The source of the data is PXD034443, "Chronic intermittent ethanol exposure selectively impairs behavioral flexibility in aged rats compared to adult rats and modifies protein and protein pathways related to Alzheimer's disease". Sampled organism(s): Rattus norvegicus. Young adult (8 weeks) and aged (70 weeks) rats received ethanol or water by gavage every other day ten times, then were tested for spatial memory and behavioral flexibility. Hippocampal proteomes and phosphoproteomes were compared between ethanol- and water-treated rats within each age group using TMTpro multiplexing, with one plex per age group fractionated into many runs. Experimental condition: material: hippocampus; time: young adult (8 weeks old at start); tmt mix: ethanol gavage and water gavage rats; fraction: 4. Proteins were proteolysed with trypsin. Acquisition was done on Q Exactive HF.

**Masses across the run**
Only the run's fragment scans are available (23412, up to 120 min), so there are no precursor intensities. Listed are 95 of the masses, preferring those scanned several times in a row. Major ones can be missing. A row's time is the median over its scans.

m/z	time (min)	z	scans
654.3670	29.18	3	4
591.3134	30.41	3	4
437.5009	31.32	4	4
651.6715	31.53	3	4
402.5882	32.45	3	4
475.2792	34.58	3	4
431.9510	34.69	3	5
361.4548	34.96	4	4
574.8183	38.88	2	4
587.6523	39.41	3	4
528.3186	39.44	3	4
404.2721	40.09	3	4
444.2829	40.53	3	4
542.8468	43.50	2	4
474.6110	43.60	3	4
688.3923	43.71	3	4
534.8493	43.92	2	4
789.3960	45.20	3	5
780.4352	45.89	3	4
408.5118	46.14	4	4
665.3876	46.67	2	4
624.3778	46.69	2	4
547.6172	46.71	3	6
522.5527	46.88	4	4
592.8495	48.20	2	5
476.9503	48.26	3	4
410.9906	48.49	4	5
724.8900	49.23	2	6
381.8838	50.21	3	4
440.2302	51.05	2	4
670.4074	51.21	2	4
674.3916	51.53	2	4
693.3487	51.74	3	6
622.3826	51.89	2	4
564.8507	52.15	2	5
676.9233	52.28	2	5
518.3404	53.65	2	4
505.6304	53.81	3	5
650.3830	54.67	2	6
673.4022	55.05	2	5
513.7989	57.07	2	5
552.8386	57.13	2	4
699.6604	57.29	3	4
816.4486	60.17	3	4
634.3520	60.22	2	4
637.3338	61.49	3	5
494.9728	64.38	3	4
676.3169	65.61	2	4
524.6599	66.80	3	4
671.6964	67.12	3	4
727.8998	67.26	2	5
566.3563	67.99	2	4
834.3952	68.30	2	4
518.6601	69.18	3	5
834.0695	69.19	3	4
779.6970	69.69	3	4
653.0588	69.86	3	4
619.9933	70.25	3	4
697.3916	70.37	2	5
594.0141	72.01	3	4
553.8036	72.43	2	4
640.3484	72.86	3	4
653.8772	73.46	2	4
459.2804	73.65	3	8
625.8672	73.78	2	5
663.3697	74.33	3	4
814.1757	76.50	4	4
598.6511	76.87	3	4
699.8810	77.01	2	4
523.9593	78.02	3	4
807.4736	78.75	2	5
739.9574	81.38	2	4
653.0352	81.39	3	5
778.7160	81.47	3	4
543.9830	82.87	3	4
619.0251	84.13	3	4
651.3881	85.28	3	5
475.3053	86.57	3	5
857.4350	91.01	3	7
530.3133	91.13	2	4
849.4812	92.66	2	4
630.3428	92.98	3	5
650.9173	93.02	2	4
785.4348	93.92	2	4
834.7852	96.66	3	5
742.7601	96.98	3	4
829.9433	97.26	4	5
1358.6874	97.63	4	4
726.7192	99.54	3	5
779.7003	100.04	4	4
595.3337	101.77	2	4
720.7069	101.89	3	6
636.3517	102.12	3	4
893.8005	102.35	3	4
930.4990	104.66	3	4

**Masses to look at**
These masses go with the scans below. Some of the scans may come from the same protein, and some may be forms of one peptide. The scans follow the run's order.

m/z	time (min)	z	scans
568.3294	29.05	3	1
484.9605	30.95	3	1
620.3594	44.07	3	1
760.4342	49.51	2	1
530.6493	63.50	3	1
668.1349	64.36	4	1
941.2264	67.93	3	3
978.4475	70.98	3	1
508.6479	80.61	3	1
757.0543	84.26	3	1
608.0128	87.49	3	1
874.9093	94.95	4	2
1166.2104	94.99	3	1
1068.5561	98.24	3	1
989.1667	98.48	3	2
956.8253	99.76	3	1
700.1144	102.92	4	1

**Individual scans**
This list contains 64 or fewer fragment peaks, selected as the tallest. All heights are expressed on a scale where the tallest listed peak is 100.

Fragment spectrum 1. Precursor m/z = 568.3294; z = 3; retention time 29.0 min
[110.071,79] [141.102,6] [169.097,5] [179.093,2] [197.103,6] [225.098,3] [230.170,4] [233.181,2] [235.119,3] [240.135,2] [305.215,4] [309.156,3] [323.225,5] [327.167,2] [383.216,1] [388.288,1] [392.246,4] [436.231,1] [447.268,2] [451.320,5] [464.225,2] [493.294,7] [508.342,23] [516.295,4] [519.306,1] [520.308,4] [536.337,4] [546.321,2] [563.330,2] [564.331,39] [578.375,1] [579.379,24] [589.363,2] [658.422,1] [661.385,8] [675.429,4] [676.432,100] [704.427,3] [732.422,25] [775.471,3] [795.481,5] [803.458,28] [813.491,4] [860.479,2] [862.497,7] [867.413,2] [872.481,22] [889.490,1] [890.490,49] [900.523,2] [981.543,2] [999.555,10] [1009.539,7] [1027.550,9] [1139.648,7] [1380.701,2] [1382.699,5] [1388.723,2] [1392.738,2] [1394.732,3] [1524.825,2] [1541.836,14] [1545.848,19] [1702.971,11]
Annotated peaks: {"y1 +K[+304.2071]": 451.320, "y2 +G": 508.342, "y3 +A": 579.379, "y4 +P": 676.432, "y5 +H": 813.491, "y6 +S": 900.523, "y9 +PAA": 1139.648, "b1 +[+304.2071]-S": 392.246, "b2 +T": 493.294, "b3 +A": 564.331, "b4 +P": 661.385, "b5 +A": 732.422, "b6 +A": 803.458, "b7 +S": 890.490, "b8 +H": 1027.550, "y4-H2O": 658.422, "b3-H2O": 546.321, "b7-H2O": 872.481, "b8-H2O": 1009.539, "a3": 536.337, "a5": 704.427, "a7": 862.497, "a8": 999.555, "prec": 1702.971, "AP-CO internal": 141.102, "AP internal": 169.097, "SH-CO internal": 197.103, "SH internal": 225.098, "HP internal": 235.119, "APA internal": 240.135, "PAAS internal": 327.167, "PAASH internal": 464.225, "imm H": 110.071, "intact tag": 305.215}
Candidate: [+304.2071]-STAPAASHPAGK[+304.2071]
Confidence: high, 99%
Alternative assignments: nothing close

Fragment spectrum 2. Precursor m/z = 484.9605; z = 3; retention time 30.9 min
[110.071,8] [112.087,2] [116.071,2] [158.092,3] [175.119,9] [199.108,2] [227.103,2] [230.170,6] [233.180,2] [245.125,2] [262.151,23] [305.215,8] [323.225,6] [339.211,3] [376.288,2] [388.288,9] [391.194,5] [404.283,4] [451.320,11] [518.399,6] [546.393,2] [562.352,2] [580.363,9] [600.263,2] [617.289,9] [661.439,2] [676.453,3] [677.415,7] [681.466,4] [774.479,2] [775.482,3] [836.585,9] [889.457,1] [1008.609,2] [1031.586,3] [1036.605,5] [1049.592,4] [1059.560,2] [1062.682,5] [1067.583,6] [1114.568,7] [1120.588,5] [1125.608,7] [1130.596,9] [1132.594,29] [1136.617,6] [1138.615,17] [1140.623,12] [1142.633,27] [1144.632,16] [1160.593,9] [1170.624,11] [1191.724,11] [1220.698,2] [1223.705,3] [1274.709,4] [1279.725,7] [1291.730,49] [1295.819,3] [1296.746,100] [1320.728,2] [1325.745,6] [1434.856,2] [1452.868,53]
Annotated peaks: {"y1 +R": 175.119, "y2 +S": 262.151, "y3 +E": 391.194, "y5 +PE": 617.289, "y6 +K[+304.2071]": 1049.592, "b1 +[+304.2071]-V": 404.283, "b2 +K[+304.2071]": 836.585, "b4 +PE": 1062.682, "b5 +E": 1191.724, "y1-NH3": 158.092, "y2-NH3": 245.125, "y5-NH3": 600.263, "y6-H2O": 1031.586, "a1": 376.288, "prec": 1452.868, "imm R-NH3": 112.087, "intact tag": 305.215}
Candidate: [+304.2071]-VK[+304.2071]PEESR
Confidence: high, 99%
Alternative assignments: nothing close

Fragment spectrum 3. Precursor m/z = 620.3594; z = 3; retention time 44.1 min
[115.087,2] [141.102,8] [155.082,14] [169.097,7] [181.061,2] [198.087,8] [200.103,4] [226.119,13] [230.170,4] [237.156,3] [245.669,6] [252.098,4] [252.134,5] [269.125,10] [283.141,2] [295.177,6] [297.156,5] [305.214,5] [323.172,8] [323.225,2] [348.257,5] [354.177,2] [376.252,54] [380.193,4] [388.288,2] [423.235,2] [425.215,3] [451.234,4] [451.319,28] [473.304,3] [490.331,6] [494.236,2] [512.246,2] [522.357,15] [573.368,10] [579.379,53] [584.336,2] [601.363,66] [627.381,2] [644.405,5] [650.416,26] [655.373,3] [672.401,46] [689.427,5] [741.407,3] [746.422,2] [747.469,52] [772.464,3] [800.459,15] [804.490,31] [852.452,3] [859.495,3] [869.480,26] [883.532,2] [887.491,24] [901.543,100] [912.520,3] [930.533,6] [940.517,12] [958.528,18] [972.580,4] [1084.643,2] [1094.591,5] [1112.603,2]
Annotated peaks: {"y1 +K[+304.2071]": 451.319, "y2 +A": 522.357, "y3 +G": 579.379, "y4 +A": 650.416, "y5 +P": 747.469, "y6 +G": 804.490, "y7 +P": 901.543, "y8 +A": 972.580, "b1 +[+304.2071]-A": 376.252, "b2 +P": 473.304, "b3 +Q": 601.363, "b4 +A": 672.401, "b5 +Q": 800.459, "b6 +S": 887.491, "b7 +A": 958.528, "b9 +PG": 1112.603, "b3-NH3": 584.336, "b4-NH3": 655.373, "b6-H2O": 869.480, "b7-H2O": 940.517, "b9-H2O": 1094.591, "a1": 348.257, "a3": 573.368, "a4": 644.405, "a5": 772.464, "a6": 859.495, "a7": 930.533, "AP-CO internal": 141.102, "PG internal": 155.082, "AP internal": 169.097, "QA internal": 200.103, "PQ internal": 226.119, "PGP internal": 252.134, "GPAG internal": 283.141, "PQA internal": 297.156, "APGP internal": 323.172, "PGPAG internal": 380.193, "PQAQ internal": 425.215, "PQAQS internal": 512.246, "intact tag": 305.214}
Candidate: [+304.2071]-APQAQSAPGPAGAK[+304.2071]
Confidence: high, 99%
Alternative assignments: nothing close

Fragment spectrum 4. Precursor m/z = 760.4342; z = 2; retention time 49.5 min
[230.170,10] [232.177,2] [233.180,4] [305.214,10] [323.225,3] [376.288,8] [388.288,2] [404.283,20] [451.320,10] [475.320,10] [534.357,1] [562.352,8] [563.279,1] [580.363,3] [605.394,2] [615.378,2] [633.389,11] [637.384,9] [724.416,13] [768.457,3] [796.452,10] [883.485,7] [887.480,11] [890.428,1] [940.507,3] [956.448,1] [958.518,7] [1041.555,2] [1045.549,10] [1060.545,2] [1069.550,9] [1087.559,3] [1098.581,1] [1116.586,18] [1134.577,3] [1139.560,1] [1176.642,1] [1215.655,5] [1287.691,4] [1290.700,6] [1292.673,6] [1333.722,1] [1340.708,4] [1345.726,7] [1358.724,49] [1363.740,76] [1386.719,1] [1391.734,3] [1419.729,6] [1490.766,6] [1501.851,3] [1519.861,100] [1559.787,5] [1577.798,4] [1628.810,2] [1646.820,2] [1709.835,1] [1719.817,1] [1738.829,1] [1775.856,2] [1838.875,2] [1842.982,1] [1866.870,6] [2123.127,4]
Annotated peaks: {"y1 +K[+304.2071]": 451.320, "y2 +E": 580.363, "y3 +G": 637.384, "y4 +S": 724.416, "y5 +Y": 887.480, "y6 +A": 958.518, "y7 +S": 1045.549, "y8 +A": 1116.586, "b1 +[+304.2071]-V": 404.283, "b2 +A": 475.320, "b3 +S": 562.352, "b4 +A": 633.389, "b5 +Y": 796.452, "b6 +S": 883.485, "b7 +G": 940.507, "b8 +E": 1069.550, "y8-H2O": 1098.581, "b4-H2O": 615.378, "a1": 376.288, "a3": 534.357, "a4": 605.394, "a5": 768.457, "a8": 1041.555, "prec": 1519.861, "intact tag": 305.214}
Candidate: [+304.2071]-VASAYSGEK[+304.2071]
Confidence: high, 99%
Alternative assignments: nothing close

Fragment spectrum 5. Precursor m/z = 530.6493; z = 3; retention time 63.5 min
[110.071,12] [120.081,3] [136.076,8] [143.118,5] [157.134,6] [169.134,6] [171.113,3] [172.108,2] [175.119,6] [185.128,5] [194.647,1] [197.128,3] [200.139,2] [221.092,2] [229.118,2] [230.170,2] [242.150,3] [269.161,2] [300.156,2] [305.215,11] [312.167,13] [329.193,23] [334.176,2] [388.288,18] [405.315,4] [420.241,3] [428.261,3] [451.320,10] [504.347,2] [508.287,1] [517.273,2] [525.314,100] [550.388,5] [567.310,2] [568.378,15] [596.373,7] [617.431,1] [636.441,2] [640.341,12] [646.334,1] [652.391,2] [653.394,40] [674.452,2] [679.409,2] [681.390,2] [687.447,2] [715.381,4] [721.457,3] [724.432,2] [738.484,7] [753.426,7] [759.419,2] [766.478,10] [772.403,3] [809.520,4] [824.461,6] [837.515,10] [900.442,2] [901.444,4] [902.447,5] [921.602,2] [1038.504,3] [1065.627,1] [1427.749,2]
Annotated peaks: {"y1 +R": 175.119, "y3 +PG": 329.193, "y4 +V": 428.261, "y5 +P": 525.314, "y6 +D": 640.341, "y7 +L": 753.426, "y8 +A": 824.461, "b2 +K[+304.2071]Y": 596.373, "b3 +G": 653.394, "b4 +L": 766.478, "b5 +A": 837.515, "b7 +LD": 1065.627, "y3-NH3": 312.167, "y5-NH3": 508.287, "a1": 405.315, "a2": 568.378, "a4": 738.484, "a5": 809.520, "GL-CO internal": 143.118, "LA-CO internal": 157.134, "PV-CO internal": 169.134, "GL internal": 171.113, "LA internal": 185.128, "PV internal": 197.128, "YG internal": 221.092, "LD internal": 229.118, "GLA internal": 242.150, "ALD internal": 300.156, "YGL internal": 334.176, "imm Y": 136.076, "intact tag": 305.215}
Candidate: K[+304.2071]YGLALDPVPGR
Confidence: high, 98%
Alternative assignments: nothing close

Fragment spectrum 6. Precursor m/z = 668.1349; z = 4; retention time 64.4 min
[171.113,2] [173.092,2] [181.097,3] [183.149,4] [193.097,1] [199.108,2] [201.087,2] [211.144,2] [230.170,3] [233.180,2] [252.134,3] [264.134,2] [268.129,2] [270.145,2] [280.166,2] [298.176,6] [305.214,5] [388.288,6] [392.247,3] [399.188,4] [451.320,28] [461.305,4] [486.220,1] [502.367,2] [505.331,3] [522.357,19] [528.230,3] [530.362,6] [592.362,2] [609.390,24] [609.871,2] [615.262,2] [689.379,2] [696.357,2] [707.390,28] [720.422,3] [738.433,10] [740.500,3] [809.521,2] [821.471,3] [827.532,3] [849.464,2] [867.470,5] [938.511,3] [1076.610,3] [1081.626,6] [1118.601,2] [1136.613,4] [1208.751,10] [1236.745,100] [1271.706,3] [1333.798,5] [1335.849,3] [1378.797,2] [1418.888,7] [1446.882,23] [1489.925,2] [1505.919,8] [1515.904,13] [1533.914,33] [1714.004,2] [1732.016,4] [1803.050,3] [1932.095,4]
Annotated peaks: {"y1 +K[+304.2071]": 451.320, "y2 +A": 522.357, "y3 +S": 609.390, "y4 +E": 738.433, "y5 +E": 867.470, "y6 +A": 938.511, "y8 +PT": 1136.613, "b1 +[+304.2071]-S": 392.247, "b2 +L": 505.331, "b3 +S": 592.362, "b4 +D": 707.390, "b6 +PK[+304.2071]": 1236.745, "b7 +P": 1333.798, "b8 +L": 1446.882, "b9 +S": 1533.914, "b11 +PT": 1732.016, "b12 +A": 1803.050, "b13 +E": 1932.095, "y4-H2O": 720.422, "y5-H2O": 849.464, "y8-H2O": 1118.601, "b4-H2O": 689.379, "b6-H2O++": 609.871, "b9-H2O": 1515.904, "b11-H2O": 1714.004, "a6": 1208.751, "a8": 1418.888, "a9": 1505.919, "PT-CO internal": 171.113, "TA internal": 173.092, "PT-H2O internal": 181.097, "PL-CO internal": 183.149, "PT internal": 199.108, "AE internal": 201.087, "PL internal": 211.144, "PTA-H2O internal": 252.134, "PTA internal": 270.145, "PLS-H2O internal": 280.166, "PLS internal": 298.176, "PTAE internal": 399.188, "PK[+304.2071]-CO internal": 502.367, "PTAEE internal": 528.230, "PK[+304.2071] internal": 530.362, "PTAEES internal": 615.262, "PK[+304.2071]PL internal": 740.500, "PK[+304.2071]PLS internal": 827.532, "intact tag": 305.214}
Candidate: [+304.2071]-SLSDPK[+304.2071]PLSPTAEESAK[+304.2071]
Confidence: high, 99%
Alternative assignments: nothing close

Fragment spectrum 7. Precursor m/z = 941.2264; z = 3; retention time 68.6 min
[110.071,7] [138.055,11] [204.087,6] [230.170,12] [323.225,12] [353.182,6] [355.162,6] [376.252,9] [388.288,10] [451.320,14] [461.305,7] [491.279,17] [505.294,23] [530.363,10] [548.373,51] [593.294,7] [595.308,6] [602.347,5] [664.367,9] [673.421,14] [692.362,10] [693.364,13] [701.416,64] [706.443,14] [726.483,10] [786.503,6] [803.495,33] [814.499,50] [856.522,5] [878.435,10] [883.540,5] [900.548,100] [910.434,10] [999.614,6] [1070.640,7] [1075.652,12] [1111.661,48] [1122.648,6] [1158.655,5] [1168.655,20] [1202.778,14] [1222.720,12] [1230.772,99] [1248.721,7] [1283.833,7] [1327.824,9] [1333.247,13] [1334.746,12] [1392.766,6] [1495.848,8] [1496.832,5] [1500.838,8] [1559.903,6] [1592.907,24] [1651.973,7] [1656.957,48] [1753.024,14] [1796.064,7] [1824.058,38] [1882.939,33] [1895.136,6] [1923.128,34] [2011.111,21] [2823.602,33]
Annotated peaks: {"y1 +K[+304.2071]": 451.320, "y2 +P": 548.373, "y4 +GT": 706.443, "y5 +P": 803.495, "y6 +P": 900.548, "y7 +V": 999.614, "b1 +[+304.2071]-A": 376.252, "b2 +E": 505.294, "b3 +P": 602.347, "b4 +V": 701.416, "b6 +PK[+304.2071]": 1230.772, "b7 +P": 1327.824, "y2-H2O": 530.363, "a4": 673.421, "a6": 1202.778, "PPGT internal": 353.182, "PPPETA internal": 593.294, "PPETAV internal": 595.308, "PVPK[+304.2071] internal": 726.483}
Candidate: [+304.2071]-AEPVPK[+304.2071]PPPETAVPPGTPK[+304.2071]
Confidence: high, 99%
Alternative assignments: nothing close

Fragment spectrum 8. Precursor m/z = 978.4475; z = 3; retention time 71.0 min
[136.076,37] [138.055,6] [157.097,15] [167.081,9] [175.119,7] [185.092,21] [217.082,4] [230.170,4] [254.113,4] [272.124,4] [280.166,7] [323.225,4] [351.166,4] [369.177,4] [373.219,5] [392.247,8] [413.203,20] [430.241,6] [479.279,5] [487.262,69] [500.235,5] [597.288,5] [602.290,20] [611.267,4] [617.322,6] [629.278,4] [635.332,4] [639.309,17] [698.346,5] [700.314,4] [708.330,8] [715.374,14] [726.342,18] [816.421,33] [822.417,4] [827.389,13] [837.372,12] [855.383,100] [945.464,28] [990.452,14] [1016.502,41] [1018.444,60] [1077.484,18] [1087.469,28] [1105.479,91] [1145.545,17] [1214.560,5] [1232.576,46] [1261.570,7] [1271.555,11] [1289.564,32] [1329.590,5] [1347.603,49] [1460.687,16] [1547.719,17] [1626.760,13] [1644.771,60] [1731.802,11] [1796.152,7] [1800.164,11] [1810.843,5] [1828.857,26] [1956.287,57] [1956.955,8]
Annotated peaks: {"y1 +R": 175.119, "y3 +PT": 373.219, "y4 +G": 430.241, "y5 +G": 487.262, "y6 +D": 602.290, "y7 +L": 715.374, "y8 +T": 816.421, "y9 +E": 945.464, "y10 +A": 1016.502, "y11 +E": 1145.545, "y12 +S": 1232.576, "y13 +D": 1347.603, "y14 +L": 1460.687, "y15 +S": 1547.719, "y16 +P": 1644.771, "y17 +S": 1731.802, "y18 +P": 1828.857, "y24++": 1271.555, "b1 +[+304.2071]-S": 392.247, "b2 +S": 479.279, "b3 +C[+57.0215]": 639.309, "b4 +S": 726.342, "b5 +E": 855.383, "b6 +Y": 1018.444, "b7 +S": 1105.479, "b9 +PS": 1289.564, "y7-NH3": 698.346, "y12-H2O": 1214.560, "y13-H2O": 1329.590, "y16-H2O": 1626.760, "y18-H2O": 1810.843, "b4-H2O": 708.330, "b5-H2O": 837.372, "b7-H2O": 1087.469, "a5": 827.389, "a6": 990.452, "a7": 1077.484, "a9": 1261.570, "SP-CO internal": 157.097, "SP-H2O internal": 167.081, "SP internal": 185.092, "SE internal": 217.082, "SPS-H2O internal": 254.113, "SPS internal": 272.124, "SPSP internal": 369.177, "PSLD internal": 413.203, "PSLDS internal": 500.235, "PSPSLD internal": 597.288, "PSLDSE internal": 629.278, "imm Y": 136.076}
Candidate: [+304.2071]-SSC[+57.0215]SEYSPSPSLDSEAETLDGGPTR
Confidence: high, 99%
Alternative assignments: nothing close

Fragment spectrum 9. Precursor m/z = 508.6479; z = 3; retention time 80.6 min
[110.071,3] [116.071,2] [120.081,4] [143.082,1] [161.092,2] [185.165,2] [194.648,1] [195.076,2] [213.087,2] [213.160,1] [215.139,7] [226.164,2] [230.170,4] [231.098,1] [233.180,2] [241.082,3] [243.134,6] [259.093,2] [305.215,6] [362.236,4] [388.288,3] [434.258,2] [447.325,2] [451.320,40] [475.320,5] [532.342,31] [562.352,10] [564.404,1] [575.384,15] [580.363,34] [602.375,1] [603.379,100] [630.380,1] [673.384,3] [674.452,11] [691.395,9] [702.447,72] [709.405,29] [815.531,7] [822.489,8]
Annotated peaks: {"y1 +K[+304.2071]": 451.320, "y1++": 226.164, "y2 +E": 580.363, "y3 +E": 709.405, "y4 +L": 822.489, "b1 +[+304.2071]-G": 362.236, "b2 +L": 475.320, "b3 +G": 532.342, "b4 +A": 603.379, "b5 +V": 702.447, "b6 +L": 815.531, "y2-H2O": 562.352, "y3-H2O": 691.395, "a2": 447.325, "a4": 575.384, "a5": 674.452, "VL-CO internal": 185.165, "VL internal": 213.160, "LE-CO internal": 215.139, "EE-CO internal": 231.098, "EE-H2O internal": 241.082, "LE internal": 243.134, "EE internal": 259.093, "intact tag": 305.215}
Candidate: [+304.2071]-GLGAVLEEK[+304.2071]
Confidence: high, 99%
Alternative assignments: nothing close

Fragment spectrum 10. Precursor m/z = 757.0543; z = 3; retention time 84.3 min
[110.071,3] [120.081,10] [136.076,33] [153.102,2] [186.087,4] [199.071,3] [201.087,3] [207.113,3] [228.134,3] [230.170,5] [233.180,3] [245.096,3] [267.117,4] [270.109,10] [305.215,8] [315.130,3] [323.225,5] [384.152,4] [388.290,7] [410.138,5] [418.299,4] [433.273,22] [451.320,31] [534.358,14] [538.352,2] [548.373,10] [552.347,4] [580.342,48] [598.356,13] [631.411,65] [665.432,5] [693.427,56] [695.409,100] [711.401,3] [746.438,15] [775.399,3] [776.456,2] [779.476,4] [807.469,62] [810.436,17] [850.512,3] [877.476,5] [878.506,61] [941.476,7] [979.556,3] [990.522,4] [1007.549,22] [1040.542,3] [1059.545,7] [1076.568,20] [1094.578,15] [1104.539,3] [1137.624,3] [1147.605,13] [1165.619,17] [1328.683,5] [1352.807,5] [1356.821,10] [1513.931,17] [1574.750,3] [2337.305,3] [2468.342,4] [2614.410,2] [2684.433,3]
Annotated peaks: {"y1 +K[+304.2071]": 451.320, "y2 +M[+15.9949]": 598.356, "y3 +P": 695.409, "y4 +D": 810.436, "y5 +M": 941.476, "y6 +Y": 1104.539, "b1 +[+304.2071]-Q": 433.273, "b2 +F": 580.342, "b3 +L": 693.427, "b4 +N": 807.469, "b5 +A": 878.506, "b6 +E": 1007.549, "b7 +S": 1094.578, "b8 +A": 1165.619, "b9 +Y": 1328.683, "b11 +MD": 1574.750, "y2-CH4SO": 534.358, "y3-CH4SO": 631.411, "y4-CH4SO": 746.438, "y5-CH4SO": 877.476, "y6-CH4SO": 1040.542, "b6-NH3": 990.522, "b7-H2O": 1076.568, "b8-H2O": 1147.605, "a2": 552.347, "a3": 665.432, "a4": 779.476, "a5": 850.512, "a6": 979.556, "a8": 1137.624, "NA internal": 186.087, "AE internal": 201.087, "LN internal": 228.134, "PM[+15.9949] internal": 245.096, "NAE internal": 315.130, "YMD internal": 410.138, "imm F": 120.081, "imm Y": 136.076, "intact tag": 305.215}
Candidate: [+304.2071]-QFLNAESAYMDPM[+15.9949]K[+304.2071]
Confidence: high, 99%
Alternative assignments: nothing close

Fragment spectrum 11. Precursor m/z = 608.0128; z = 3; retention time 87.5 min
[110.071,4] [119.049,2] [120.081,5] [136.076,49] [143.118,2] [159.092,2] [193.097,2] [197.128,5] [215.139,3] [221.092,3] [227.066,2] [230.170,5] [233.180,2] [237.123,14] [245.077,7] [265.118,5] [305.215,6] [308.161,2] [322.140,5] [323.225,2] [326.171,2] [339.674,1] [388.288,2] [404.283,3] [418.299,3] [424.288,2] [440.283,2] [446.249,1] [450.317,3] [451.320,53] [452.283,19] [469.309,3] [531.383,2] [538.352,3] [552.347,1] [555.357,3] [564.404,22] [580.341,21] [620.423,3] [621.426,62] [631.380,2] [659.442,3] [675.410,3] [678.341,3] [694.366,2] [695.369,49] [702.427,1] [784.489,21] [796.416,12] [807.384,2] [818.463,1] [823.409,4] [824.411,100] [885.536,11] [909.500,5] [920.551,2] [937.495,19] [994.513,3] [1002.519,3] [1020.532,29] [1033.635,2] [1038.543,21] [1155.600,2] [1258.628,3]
Annotated peaks: {"y1 +K[+304.2071]": 451.320, "y2 +L": 564.404, "y3 +G": 621.426, "y4 +Y": 784.489, "y5 +T": 885.536, "b1 +[+304.2071]-F": 452.283, "b2 +Q": 580.341, "b3 +D": 695.369, "b4 +E": 824.411, "b5 +I": 937.495, "b6 +T": 1038.543, "b8 +YG": 1258.628, "b3-NH3": 678.341, "b4-NH3": 807.384, "b6-H2O": 1020.532, "a1": 424.288, "a2": 552.347, "a4": 796.416, "a5": 909.500, "YG-CO internal": 193.097, "IT-H2O internal": 197.128, "IT internal": 215.139, "YG internal": 221.092, "DE-H2O internal": 227.066, "TY-CO internal": 237.123, "DE internal": 245.077, "TY internal": 265.118, "TYG internal": 322.140, "imm F": 120.081, "imm Y": 136.076, "intact tag": 305.215}
Candidate: [+304.2071]-FQDEITYGLK[+304.2071]
Confidence: high, 99%
Alternative assignments: nothing close

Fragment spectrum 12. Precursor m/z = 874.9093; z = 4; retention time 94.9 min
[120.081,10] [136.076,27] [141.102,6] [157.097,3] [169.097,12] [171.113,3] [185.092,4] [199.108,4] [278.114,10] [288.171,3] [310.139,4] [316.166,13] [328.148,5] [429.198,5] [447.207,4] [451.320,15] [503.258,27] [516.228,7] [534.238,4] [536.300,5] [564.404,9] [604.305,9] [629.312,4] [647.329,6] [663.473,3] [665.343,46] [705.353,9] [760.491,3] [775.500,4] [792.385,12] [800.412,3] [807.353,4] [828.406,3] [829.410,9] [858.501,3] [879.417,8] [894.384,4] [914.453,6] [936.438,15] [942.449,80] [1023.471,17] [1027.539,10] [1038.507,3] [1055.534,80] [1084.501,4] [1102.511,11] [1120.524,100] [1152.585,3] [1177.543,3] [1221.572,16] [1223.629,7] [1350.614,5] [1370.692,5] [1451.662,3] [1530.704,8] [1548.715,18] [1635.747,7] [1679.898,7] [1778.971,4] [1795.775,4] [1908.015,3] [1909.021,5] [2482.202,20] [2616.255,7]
Annotated peaks: {"y5": 503.258, "y6 +T": 604.305, "y7 +T": 705.353, "y8 +S": 792.385, "y9 +S": 879.417, "y10 +G": 936.438, "y11 +S": 1023.471, "y12 +P": 1120.524, "y13 +T": 1221.572, "y14 +E": 1350.614, "y15 +T": 1451.662, "y16 +P": 1548.715, "y17 +S": 1635.747, "y18 +C[+57.0215]": 1795.775, "b3 +[+304.2071]-SGS": 536.300, "b4 +E": 665.343, "b5 +Y": 828.406, "b6 +N": 942.449, "b7 +L": 1055.534, "b8 +P": 1152.585, "b9 +A": 1223.629, "b10 +F": 1370.692, "y12-H2O": 1102.511, "y16-H2O": 1530.704, "b4-H2O": 647.329, "b7-NH3": 1038.507, "a5": 800.412, "a6": 914.453, "a7": 1027.539, "PA-CO internal": 141.102, "SP-CO internal": 157.097, "PA internal": 169.097, "PT-CO internal": 171.113, "SP internal": 185.092, "PT internal": 199.108, "YN internal": 278.114, "PTE-H2O internal": 310.139, "PAF internal": 316.166, "PTE internal": 328.148, "PTET internal": 429.198, "PAFM internal": 447.207, "PAFMS internal": 534.238, "imm F": 120.081, "imm Y": 136.076}
Candidate: [+304.2071]-SGSEYNLPAFMSLC[+57.0215]SPTETPSGSSTTPSSGR
Confidence: high, 99%
Alternative assignments: nothing close

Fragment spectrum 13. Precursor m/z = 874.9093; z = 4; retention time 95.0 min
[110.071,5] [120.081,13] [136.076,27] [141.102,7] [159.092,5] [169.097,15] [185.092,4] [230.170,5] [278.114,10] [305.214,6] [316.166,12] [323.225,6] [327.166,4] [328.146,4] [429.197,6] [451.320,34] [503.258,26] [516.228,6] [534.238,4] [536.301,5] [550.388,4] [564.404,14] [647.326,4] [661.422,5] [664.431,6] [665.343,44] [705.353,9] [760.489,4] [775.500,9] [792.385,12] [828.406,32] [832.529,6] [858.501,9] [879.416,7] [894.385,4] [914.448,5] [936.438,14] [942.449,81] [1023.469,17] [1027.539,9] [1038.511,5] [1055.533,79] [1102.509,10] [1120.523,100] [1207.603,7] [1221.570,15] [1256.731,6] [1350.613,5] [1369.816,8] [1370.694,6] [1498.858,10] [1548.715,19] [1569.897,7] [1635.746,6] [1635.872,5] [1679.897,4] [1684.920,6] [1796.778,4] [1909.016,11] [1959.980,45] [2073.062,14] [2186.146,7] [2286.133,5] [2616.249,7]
Same precursor as scan 12 and at about the same time. The peaks in common include that scan's y9, y10, y11, y12, y13, y14, y16 and y17.
Annotated peaks: {"y5": 503.258, "y7 +TT": 705.353, "y8 +S": 792.385, "y9 +S": 879.416, "y10 +G": 936.438, "y11 +S": 1023.469, "y12 +P": 1120.523, "y13 +T": 1221.570, "y14 +E": 1350.613, "y16 +PT": 1548.715, "y17 +S": 1635.746, "b3 +[+304.2071]-SGS": 536.301, "b4 +E": 665.343, "b5 +Y": 828.406, "b6 +N": 942.449, "b7 +L": 1055.533, "b10 +PAF": 1370.694, "y12-H2O": 1102.509, "b4-H2O": 647.326, "b7-NH3": 1038.511, "a6": 914.448, "a7": 1027.539, "PA-CO internal": 141.102, "PA internal": 169.097, "SP internal": 185.092, "YN internal": 278.114, "PAF internal": 316.166, "PTET internal": 429.197, "PAFMS internal": 534.238, "imm F": 120.081, "imm Y": 136.076, "intact tag": 305.214}
Candidate: [+304.2071]-SGSEYNLPAFMSLC[+57.0215]SPTETPSGSSTTPSSGR
Confidence: high, 99%
Alternative assignments: nothing close

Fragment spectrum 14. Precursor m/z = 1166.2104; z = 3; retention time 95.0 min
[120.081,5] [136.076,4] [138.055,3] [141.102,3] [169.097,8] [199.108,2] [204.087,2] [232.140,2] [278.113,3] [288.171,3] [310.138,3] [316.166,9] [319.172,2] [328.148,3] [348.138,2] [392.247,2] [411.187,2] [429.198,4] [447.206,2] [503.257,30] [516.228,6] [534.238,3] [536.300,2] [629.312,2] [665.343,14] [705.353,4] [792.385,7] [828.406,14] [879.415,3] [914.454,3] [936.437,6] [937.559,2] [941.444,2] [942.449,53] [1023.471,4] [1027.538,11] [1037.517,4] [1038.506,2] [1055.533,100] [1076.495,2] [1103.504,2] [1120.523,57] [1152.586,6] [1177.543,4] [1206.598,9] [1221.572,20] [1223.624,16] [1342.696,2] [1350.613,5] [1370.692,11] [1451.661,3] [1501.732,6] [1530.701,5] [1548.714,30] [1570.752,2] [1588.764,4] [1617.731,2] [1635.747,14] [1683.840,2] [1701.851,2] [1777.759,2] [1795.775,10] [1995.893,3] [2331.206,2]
Same neutral mass as scan 12, in a different charge state and at about the same time. Shared peaks include that scan's y11, y12, y13, y14, y15, y16, y17 and y18.
Annotated peaks: {"y2 +GR": 232.140, "y3 +S": 319.172, "y5 +PS": 503.257, "y7 +TT": 705.353, "y8 +S": 792.385, "y9 +S": 879.415, "y10 +G": 936.437, "y11 +S": 1023.471, "y12 +P": 1120.523, "y13 +T": 1221.572, "y14 +E": 1350.613, "y15 +T": 1451.661, "y16 +P": 1548.714, "y17 +S": 1635.747, "y18 +C[+57.0215]": 1795.775, "y20 +SL": 1995.893, "b1 +[+304.2071]-S": 392.247, "b3 +GS": 536.300, "b4 +E": 665.343, "b5 +Y": 828.406, "b6 +N": 942.449, "b7 +L": 1055.533, "b8 +P": 1152.586, "b9 +A": 1223.624, "b10 +F": 1370.692, "b11 +M": 1501.732, "b12 +S": 1588.764, "b13 +L": 1701.851, "y12-NH3": 1103.504, "y16-H2O": 1530.701, "y17-H2O": 1617.731, "y18-H2O": 1777.759, "b7-H2O": 1037.517, "b7-NH3": 1038.506, "b9-NH3": 1206.598, "b12-H2O": 1570.752, "b13-H2O": 1683.840, "a6": 914.454, "a7": 1027.538, "a10": 1342.696, "PA-CO internal": 141.102, "PA internal": 169.097, "PT internal": 199.108, "YN internal": 278.113, "PTE-H2O internal": 310.138, "PAF internal": 316.166, "PTE internal": 328.148, "PTET internal": 429.198, "PAFM internal": 447.206, "PAFMS internal": 534.238, "imm F": 120.081, "imm Y": 136.076}
Candidate: [+304.2071]-SGSEYNLPAFMSLC[+57.0215]SPTETPSGSSTTPSSGR
Confidence: high, 99%
Alternative assignments: nothing close

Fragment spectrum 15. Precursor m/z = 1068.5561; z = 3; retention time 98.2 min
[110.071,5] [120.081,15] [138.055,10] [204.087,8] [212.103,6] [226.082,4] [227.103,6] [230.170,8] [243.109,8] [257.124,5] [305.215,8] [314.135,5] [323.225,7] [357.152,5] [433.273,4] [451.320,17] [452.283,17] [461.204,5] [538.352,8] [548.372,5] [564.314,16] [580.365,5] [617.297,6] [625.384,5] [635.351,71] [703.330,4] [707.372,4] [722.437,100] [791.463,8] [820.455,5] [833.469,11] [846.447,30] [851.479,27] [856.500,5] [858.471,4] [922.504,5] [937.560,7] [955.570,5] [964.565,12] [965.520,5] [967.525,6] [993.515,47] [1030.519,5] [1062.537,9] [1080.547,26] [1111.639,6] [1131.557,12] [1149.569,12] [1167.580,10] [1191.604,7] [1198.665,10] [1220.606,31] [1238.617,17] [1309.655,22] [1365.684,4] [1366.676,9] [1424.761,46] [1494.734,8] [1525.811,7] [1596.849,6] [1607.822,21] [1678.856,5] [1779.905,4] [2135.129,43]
Annotated peaks: {"y1 +K[+304.2071]": 451.320, "y2 +S": 538.352, "y3 +S": 625.384, "y4 +P": 722.437, "y5 +E": 851.479, "y6 +I": 964.565, "y7 +F": 1111.639, "y8 +S": 1198.665, "y10 +PE": 1424.761, "y11 +T": 1525.811, "y12 +A": 1596.849, "b2 +[+304.2071]-GA": 433.273, "b3 +M": 564.314, "b4 +A": 635.351, "b6 +PN": 846.447, "b7 +F": 993.515, "b8 +S": 1080.547, "b9 +S": 1167.580, "b10 +A": 1238.617, "b11 +A": 1309.655, "b12 +G": 1366.676, "b13 +Q": 1494.734, "b14 +L": 1607.822, "b15 +A": 1678.856, "b16 +T": 1779.905, "y5-H2O": 833.469, "b9-H2O": 1149.569, "b10-H2O": 1220.606, "a7": 965.520, "PN internal": 212.103, "PE internal": 227.103, "AGQ internal": 257.124, "PES internal": 314.135, "PESF internal": 461.204, "PESFIE internal": 703.330, "imm F": 120.081, "intact tag": 305.215}
Candidate: [+304.2071]-GAMAPNFSSAAGQLATPESFIEPSSK[+304.2071]
Confidence: high, 99%
Alternative assignments: nothing close

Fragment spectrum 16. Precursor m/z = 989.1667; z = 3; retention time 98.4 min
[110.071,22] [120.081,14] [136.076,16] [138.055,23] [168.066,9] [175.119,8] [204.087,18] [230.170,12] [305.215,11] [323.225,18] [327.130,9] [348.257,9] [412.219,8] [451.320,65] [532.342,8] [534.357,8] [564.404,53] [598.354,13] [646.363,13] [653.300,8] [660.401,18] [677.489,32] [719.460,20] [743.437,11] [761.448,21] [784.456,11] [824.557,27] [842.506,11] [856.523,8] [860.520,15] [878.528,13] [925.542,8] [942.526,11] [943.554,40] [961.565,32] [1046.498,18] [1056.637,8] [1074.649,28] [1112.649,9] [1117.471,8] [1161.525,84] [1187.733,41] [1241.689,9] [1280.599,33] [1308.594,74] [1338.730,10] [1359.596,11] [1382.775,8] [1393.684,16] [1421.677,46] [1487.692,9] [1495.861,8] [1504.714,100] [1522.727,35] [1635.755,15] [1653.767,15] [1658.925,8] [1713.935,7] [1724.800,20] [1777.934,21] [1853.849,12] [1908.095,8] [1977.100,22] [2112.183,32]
Annotated peaks: {"y1 +K[+304.2071]": 451.320, "y2 +I": 564.404, "y3 +I": 677.489, "y4 +F": 824.557, "y6 +C[+57.0215]Q": 1112.649, "y7 +E": 1241.689, "b3 +[+304.2071]-GFH": 646.363, "b7": 1046.498, "b8 +D": 1161.525, "b9 +F": 1308.594, "b10 +L": 1421.677, "b11 +T": 1522.727, "b12 +M": 1653.767, "b13 +A": 1724.800, "b14 +E": 1853.849, "b11-H2O": 1504.714, "b12-H2O": 1635.755, "a9": 1280.599, "a10": 1393.684, "imm H": 110.071, "imm F": 120.081, "intact tag": 305.215}
Candidate: [+304.2071]-GFHGNNDDFLTMAEC[+57.0215]QFIIK[+304.2071]
Confidence: high, 99%
Alternative assignments: nothing close

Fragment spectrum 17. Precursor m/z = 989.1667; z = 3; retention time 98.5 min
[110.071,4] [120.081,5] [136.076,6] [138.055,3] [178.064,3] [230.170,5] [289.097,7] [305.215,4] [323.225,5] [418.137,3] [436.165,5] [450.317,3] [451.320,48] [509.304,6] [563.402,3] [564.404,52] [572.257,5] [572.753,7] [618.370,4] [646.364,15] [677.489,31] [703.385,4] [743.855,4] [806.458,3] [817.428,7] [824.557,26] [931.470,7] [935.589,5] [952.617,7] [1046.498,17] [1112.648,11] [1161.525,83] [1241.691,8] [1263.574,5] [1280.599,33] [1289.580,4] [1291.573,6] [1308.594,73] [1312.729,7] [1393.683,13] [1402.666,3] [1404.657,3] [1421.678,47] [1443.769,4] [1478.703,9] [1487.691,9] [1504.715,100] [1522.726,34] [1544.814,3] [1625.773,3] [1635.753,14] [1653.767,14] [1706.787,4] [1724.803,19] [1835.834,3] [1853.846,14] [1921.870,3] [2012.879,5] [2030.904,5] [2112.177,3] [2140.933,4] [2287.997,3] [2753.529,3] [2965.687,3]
Same precursor as scan 16 and at about the same time. Shared peaks include scan 16's b13, b14, y1, y2, y3, y4, y6 and y7.
Annotated peaks: {"y1 +K[+304.2071]": 451.320, "y2 +I": 564.404, "y3 +I": 677.489, "y4 +F": 824.557, "y5 +Q": 952.617, "y6 +C[+57.0215]": 1112.648, "y7 +E": 1241.691, "y8 +A": 1312.729, "y9 +M": 1443.769, "y10 +T": 1544.814, "b2 +[+304.2071]-GF": 509.304, "b3 +H": 646.364, "b4 +G": 703.385, "b5 +N": 817.428, "b6 +N": 931.470, "b7 +D": 1046.498, "b8 +D": 1161.525, "b9 +F": 1308.594, "b10 +L": 1421.678, "b11 +T": 1522.726, "b12 +M": 1653.767, "b13 +A": 1724.803, "b14 +E": 1853.846, "y5-NH3": 935.589, "b8-H2O++": 572.257, "b8-NH3++": 572.753, "b9-NH3": 1291.573, "b10-NH3": 1404.657, "b11-H2O": 1504.715, "b12-H2O": 1635.753, "b13-H2O": 1706.787, "b14-H2O": 1835.834, "a3": 618.370, "a9": 1280.599, "a10": 1393.683, "a12": 1625.773, "C[+57.0215]Q internal": 289.097, "EC[+57.0215]Q internal": 418.137, "C[+57.0215]QF internal": 436.165, "imm H": 110.071, "imm F": 120.081, "intact tag": 305.215}
Candidate: [+304.2071]-GFHGNNDDFLTMAEC[+57.0215]QFIIK[+304.2071]
Confidence: high, 99%
Alternative assignments: nothing close

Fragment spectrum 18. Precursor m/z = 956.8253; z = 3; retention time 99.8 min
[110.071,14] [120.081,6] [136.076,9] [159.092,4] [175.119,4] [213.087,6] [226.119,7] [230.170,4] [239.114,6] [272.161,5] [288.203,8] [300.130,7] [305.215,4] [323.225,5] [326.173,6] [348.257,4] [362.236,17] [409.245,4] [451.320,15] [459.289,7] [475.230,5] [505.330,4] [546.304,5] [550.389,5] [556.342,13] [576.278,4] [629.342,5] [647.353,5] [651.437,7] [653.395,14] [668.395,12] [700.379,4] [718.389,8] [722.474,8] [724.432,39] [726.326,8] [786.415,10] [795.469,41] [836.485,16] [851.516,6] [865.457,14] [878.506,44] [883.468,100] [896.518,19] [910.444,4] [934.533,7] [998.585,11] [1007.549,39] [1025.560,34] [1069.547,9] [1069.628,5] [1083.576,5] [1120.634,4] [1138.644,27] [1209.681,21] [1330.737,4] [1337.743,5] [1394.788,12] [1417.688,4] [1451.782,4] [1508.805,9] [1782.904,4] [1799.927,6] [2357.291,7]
Annotated peaks: {"y4": 475.230, "y5 +T": 576.278, "y7 +PL": 786.415, "y8 +P": 883.468, "y9 +W": 1069.547, "y12 +GQY": 1417.688, "b1 +[+304.2071]-G": 362.236, "b2 +P": 459.289, "b3 +P": 556.342, "b4 +P": 653.395, "b5 +A": 724.432, "b6 +A": 795.469, "b7 +T": 896.518, "b8 +E": 1025.560, "b9 +L": 1138.644, "b10 +A": 1209.681, "b11 +Q": 1337.743, "b12 +N": 1451.782, "b13 +G": 1508.805, "b15 +QY": 1799.927, "y8-H2O": 865.457, "b7-H2O": 878.506, "b8-H2O": 1007.549, "b9-H2O": 1120.634, "b15-NH3": 1782.904, "TH internal": 239.114, "QNG internal": 300.130, "PPLT internal": 409.245, "PPLTH internal": 546.304, "PPLTHT internal": 647.353, "imm H": 110.071, "imm F": 120.081, "imm Y": 136.076, "imm W": 159.092, "intact tag": 305.215}
Candidate: [+304.2071]-GPPPAATELAQNGQYWPPLTHTAF
Confidence: high, 99%
Alternative assignments: nothing close

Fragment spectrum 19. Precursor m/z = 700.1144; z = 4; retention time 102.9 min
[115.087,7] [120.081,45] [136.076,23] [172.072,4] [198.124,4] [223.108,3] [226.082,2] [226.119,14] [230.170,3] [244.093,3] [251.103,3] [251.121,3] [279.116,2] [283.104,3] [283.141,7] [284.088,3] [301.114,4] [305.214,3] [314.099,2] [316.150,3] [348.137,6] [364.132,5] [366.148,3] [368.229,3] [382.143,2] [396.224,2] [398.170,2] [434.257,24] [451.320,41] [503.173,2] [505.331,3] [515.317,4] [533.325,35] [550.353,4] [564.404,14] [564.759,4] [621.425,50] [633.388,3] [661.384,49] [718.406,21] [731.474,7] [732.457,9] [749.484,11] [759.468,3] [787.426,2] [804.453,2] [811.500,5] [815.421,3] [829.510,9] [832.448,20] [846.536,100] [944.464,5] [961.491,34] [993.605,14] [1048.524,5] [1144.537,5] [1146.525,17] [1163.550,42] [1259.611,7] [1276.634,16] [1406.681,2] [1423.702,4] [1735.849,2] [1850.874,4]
Annotated peaks: {"y1 +K[+304.2071]": 451.320, "y2 +L": 564.404, "y3 +G": 621.425, "y4 +Q": 749.484, "y5 +P": 846.536, "y6 +F": 993.605, "b1 +[+304.2071]-E": 434.257, "b2 +V": 533.325, "b3 +Q": 661.384, "b4 +G": 718.406, "b5 +N": 832.448, "b6 +E": 961.491, "b7 +S": 1048.524, "b8 +D": 1163.550, "b9 +L": 1276.634, "b10 +F": 1423.702, "y4-H2O": 731.474, "y4-NH3": 732.457, "y5-NH3": 829.510, "b2-H2O": 515.317, "b5-NH3": 815.421, "b6-NH3": 944.464, "b8-NH3": 1146.525, "b9-NH3": 1259.611, "b10-NH3": 1406.681, "a2": 505.331, "a3": 633.388, "a5": 804.453, "GN internal": 172.072, "PQ-CO internal": 198.124, "SY-CO internal": 223.108, "NE-H2O internal": 226.082, "PQ internal": 226.119, "NE internal": 244.093, "SY internal": 251.103, "FM-CO internal": 251.121, "FM internal": 279.116, "GNE-H2O internal": 283.104, "PQG internal": 283.141, "GNE internal": 301.114, "SDL internal": 316.150, "FMS-H2O internal": 348.137, "MSY-H2O internal": 364.132, "FMS internal": 366.148, "MSY internal": 382.143, "PQGL internal": 396.224, "SYF internal": 398.170, "imm F": 120.081, "imm Y": 136.076, "intact tag": 305.214}
Candidate: [+304.2071]-EVQGNESDLFMSYFPQGLK[+304.2071]
Confidence: high, 99%
Alternative assignments: nothing close

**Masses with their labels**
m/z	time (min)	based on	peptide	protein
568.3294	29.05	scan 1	[+304.2071]-STAPAASHPAGK[+304.2071]	Bsn
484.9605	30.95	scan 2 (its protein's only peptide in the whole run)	[+304.2071]-VK[+304.2071]PEESR	Tnik (rests on one peptide)
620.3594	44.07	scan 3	[+304.2071]-APQAQSAPGPAGAK[+304.2071]	Bsn
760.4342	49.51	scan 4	[+304.2071]-VASAYSGEK[+304.2071]	Bsn
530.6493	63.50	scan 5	K[+304.2071]YGLALDPVPGR	Bsn
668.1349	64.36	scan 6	[+304.2071]-SLSDPK[+304.2071]PLSPTAEESAK[+304.2071]	Bsn
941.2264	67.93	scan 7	[+304.2071]-AEPVPK[+304.2071]PPPETAVPPGTPK[+304.2071]	Bsn
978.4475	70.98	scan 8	[+304.2071]-SSC[+57.0215]SEYSPSPSLDSEAETLDGGPTR	Bsn
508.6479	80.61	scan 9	[+304.2071]-GLGAVLEEK[+304.2071]	Trim46
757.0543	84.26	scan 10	[+304.2071]-QFLNAESAYMDPM[+15.9949]K[+304.2071]	Bsn
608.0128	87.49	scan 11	[+304.2071]-FQDEITYGLK[+304.2071]	Bsn
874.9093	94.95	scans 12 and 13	[+304.2071]-SGSEYNLPAFMSLC[+57.0215]SPTETPSGSSTTPSSGR	Bsn
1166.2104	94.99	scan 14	[+304.2071]-SGSEYNLPAFMSLC[+57.0215]SPTETPSGSSTTPSSGR	Bsn
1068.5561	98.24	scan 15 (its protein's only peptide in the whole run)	[+304.2071]-GAMAPNFSSAAGQLATPESFIEPSSK[+304.2071]	Dcp1a (rests on one peptide)
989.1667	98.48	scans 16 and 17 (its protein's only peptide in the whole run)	[+304.2071]-GFHGNNDDFLTMAEC[+57.0215]QFIIK[+304.2071]	Ano10 (rests on one peptide)
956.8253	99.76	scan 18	[+304.2071]-GPPPAATELAQNGQYWPPLTHTAF	Bsn
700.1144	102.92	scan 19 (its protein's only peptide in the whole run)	[+304.2071]-EVQGNESDLFMSYFPQGLK[+304.2071]	Capg (rests on one peptide)

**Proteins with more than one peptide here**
- Scans 1, 3, 4, 5, 6, 7, 8, 10, 11, 12, 13, 14 and 18: 11 peptides of Protein bassoon (Bsn, O88778). These scans cover residues 613-631, 1116-1140, 1144-1174, 1285-1298, 1686-1697, 2481-2504, 2843-2859, 3399-3408, 3441-3449, 3823-3834 and 3871-3884 of its 3938 residues.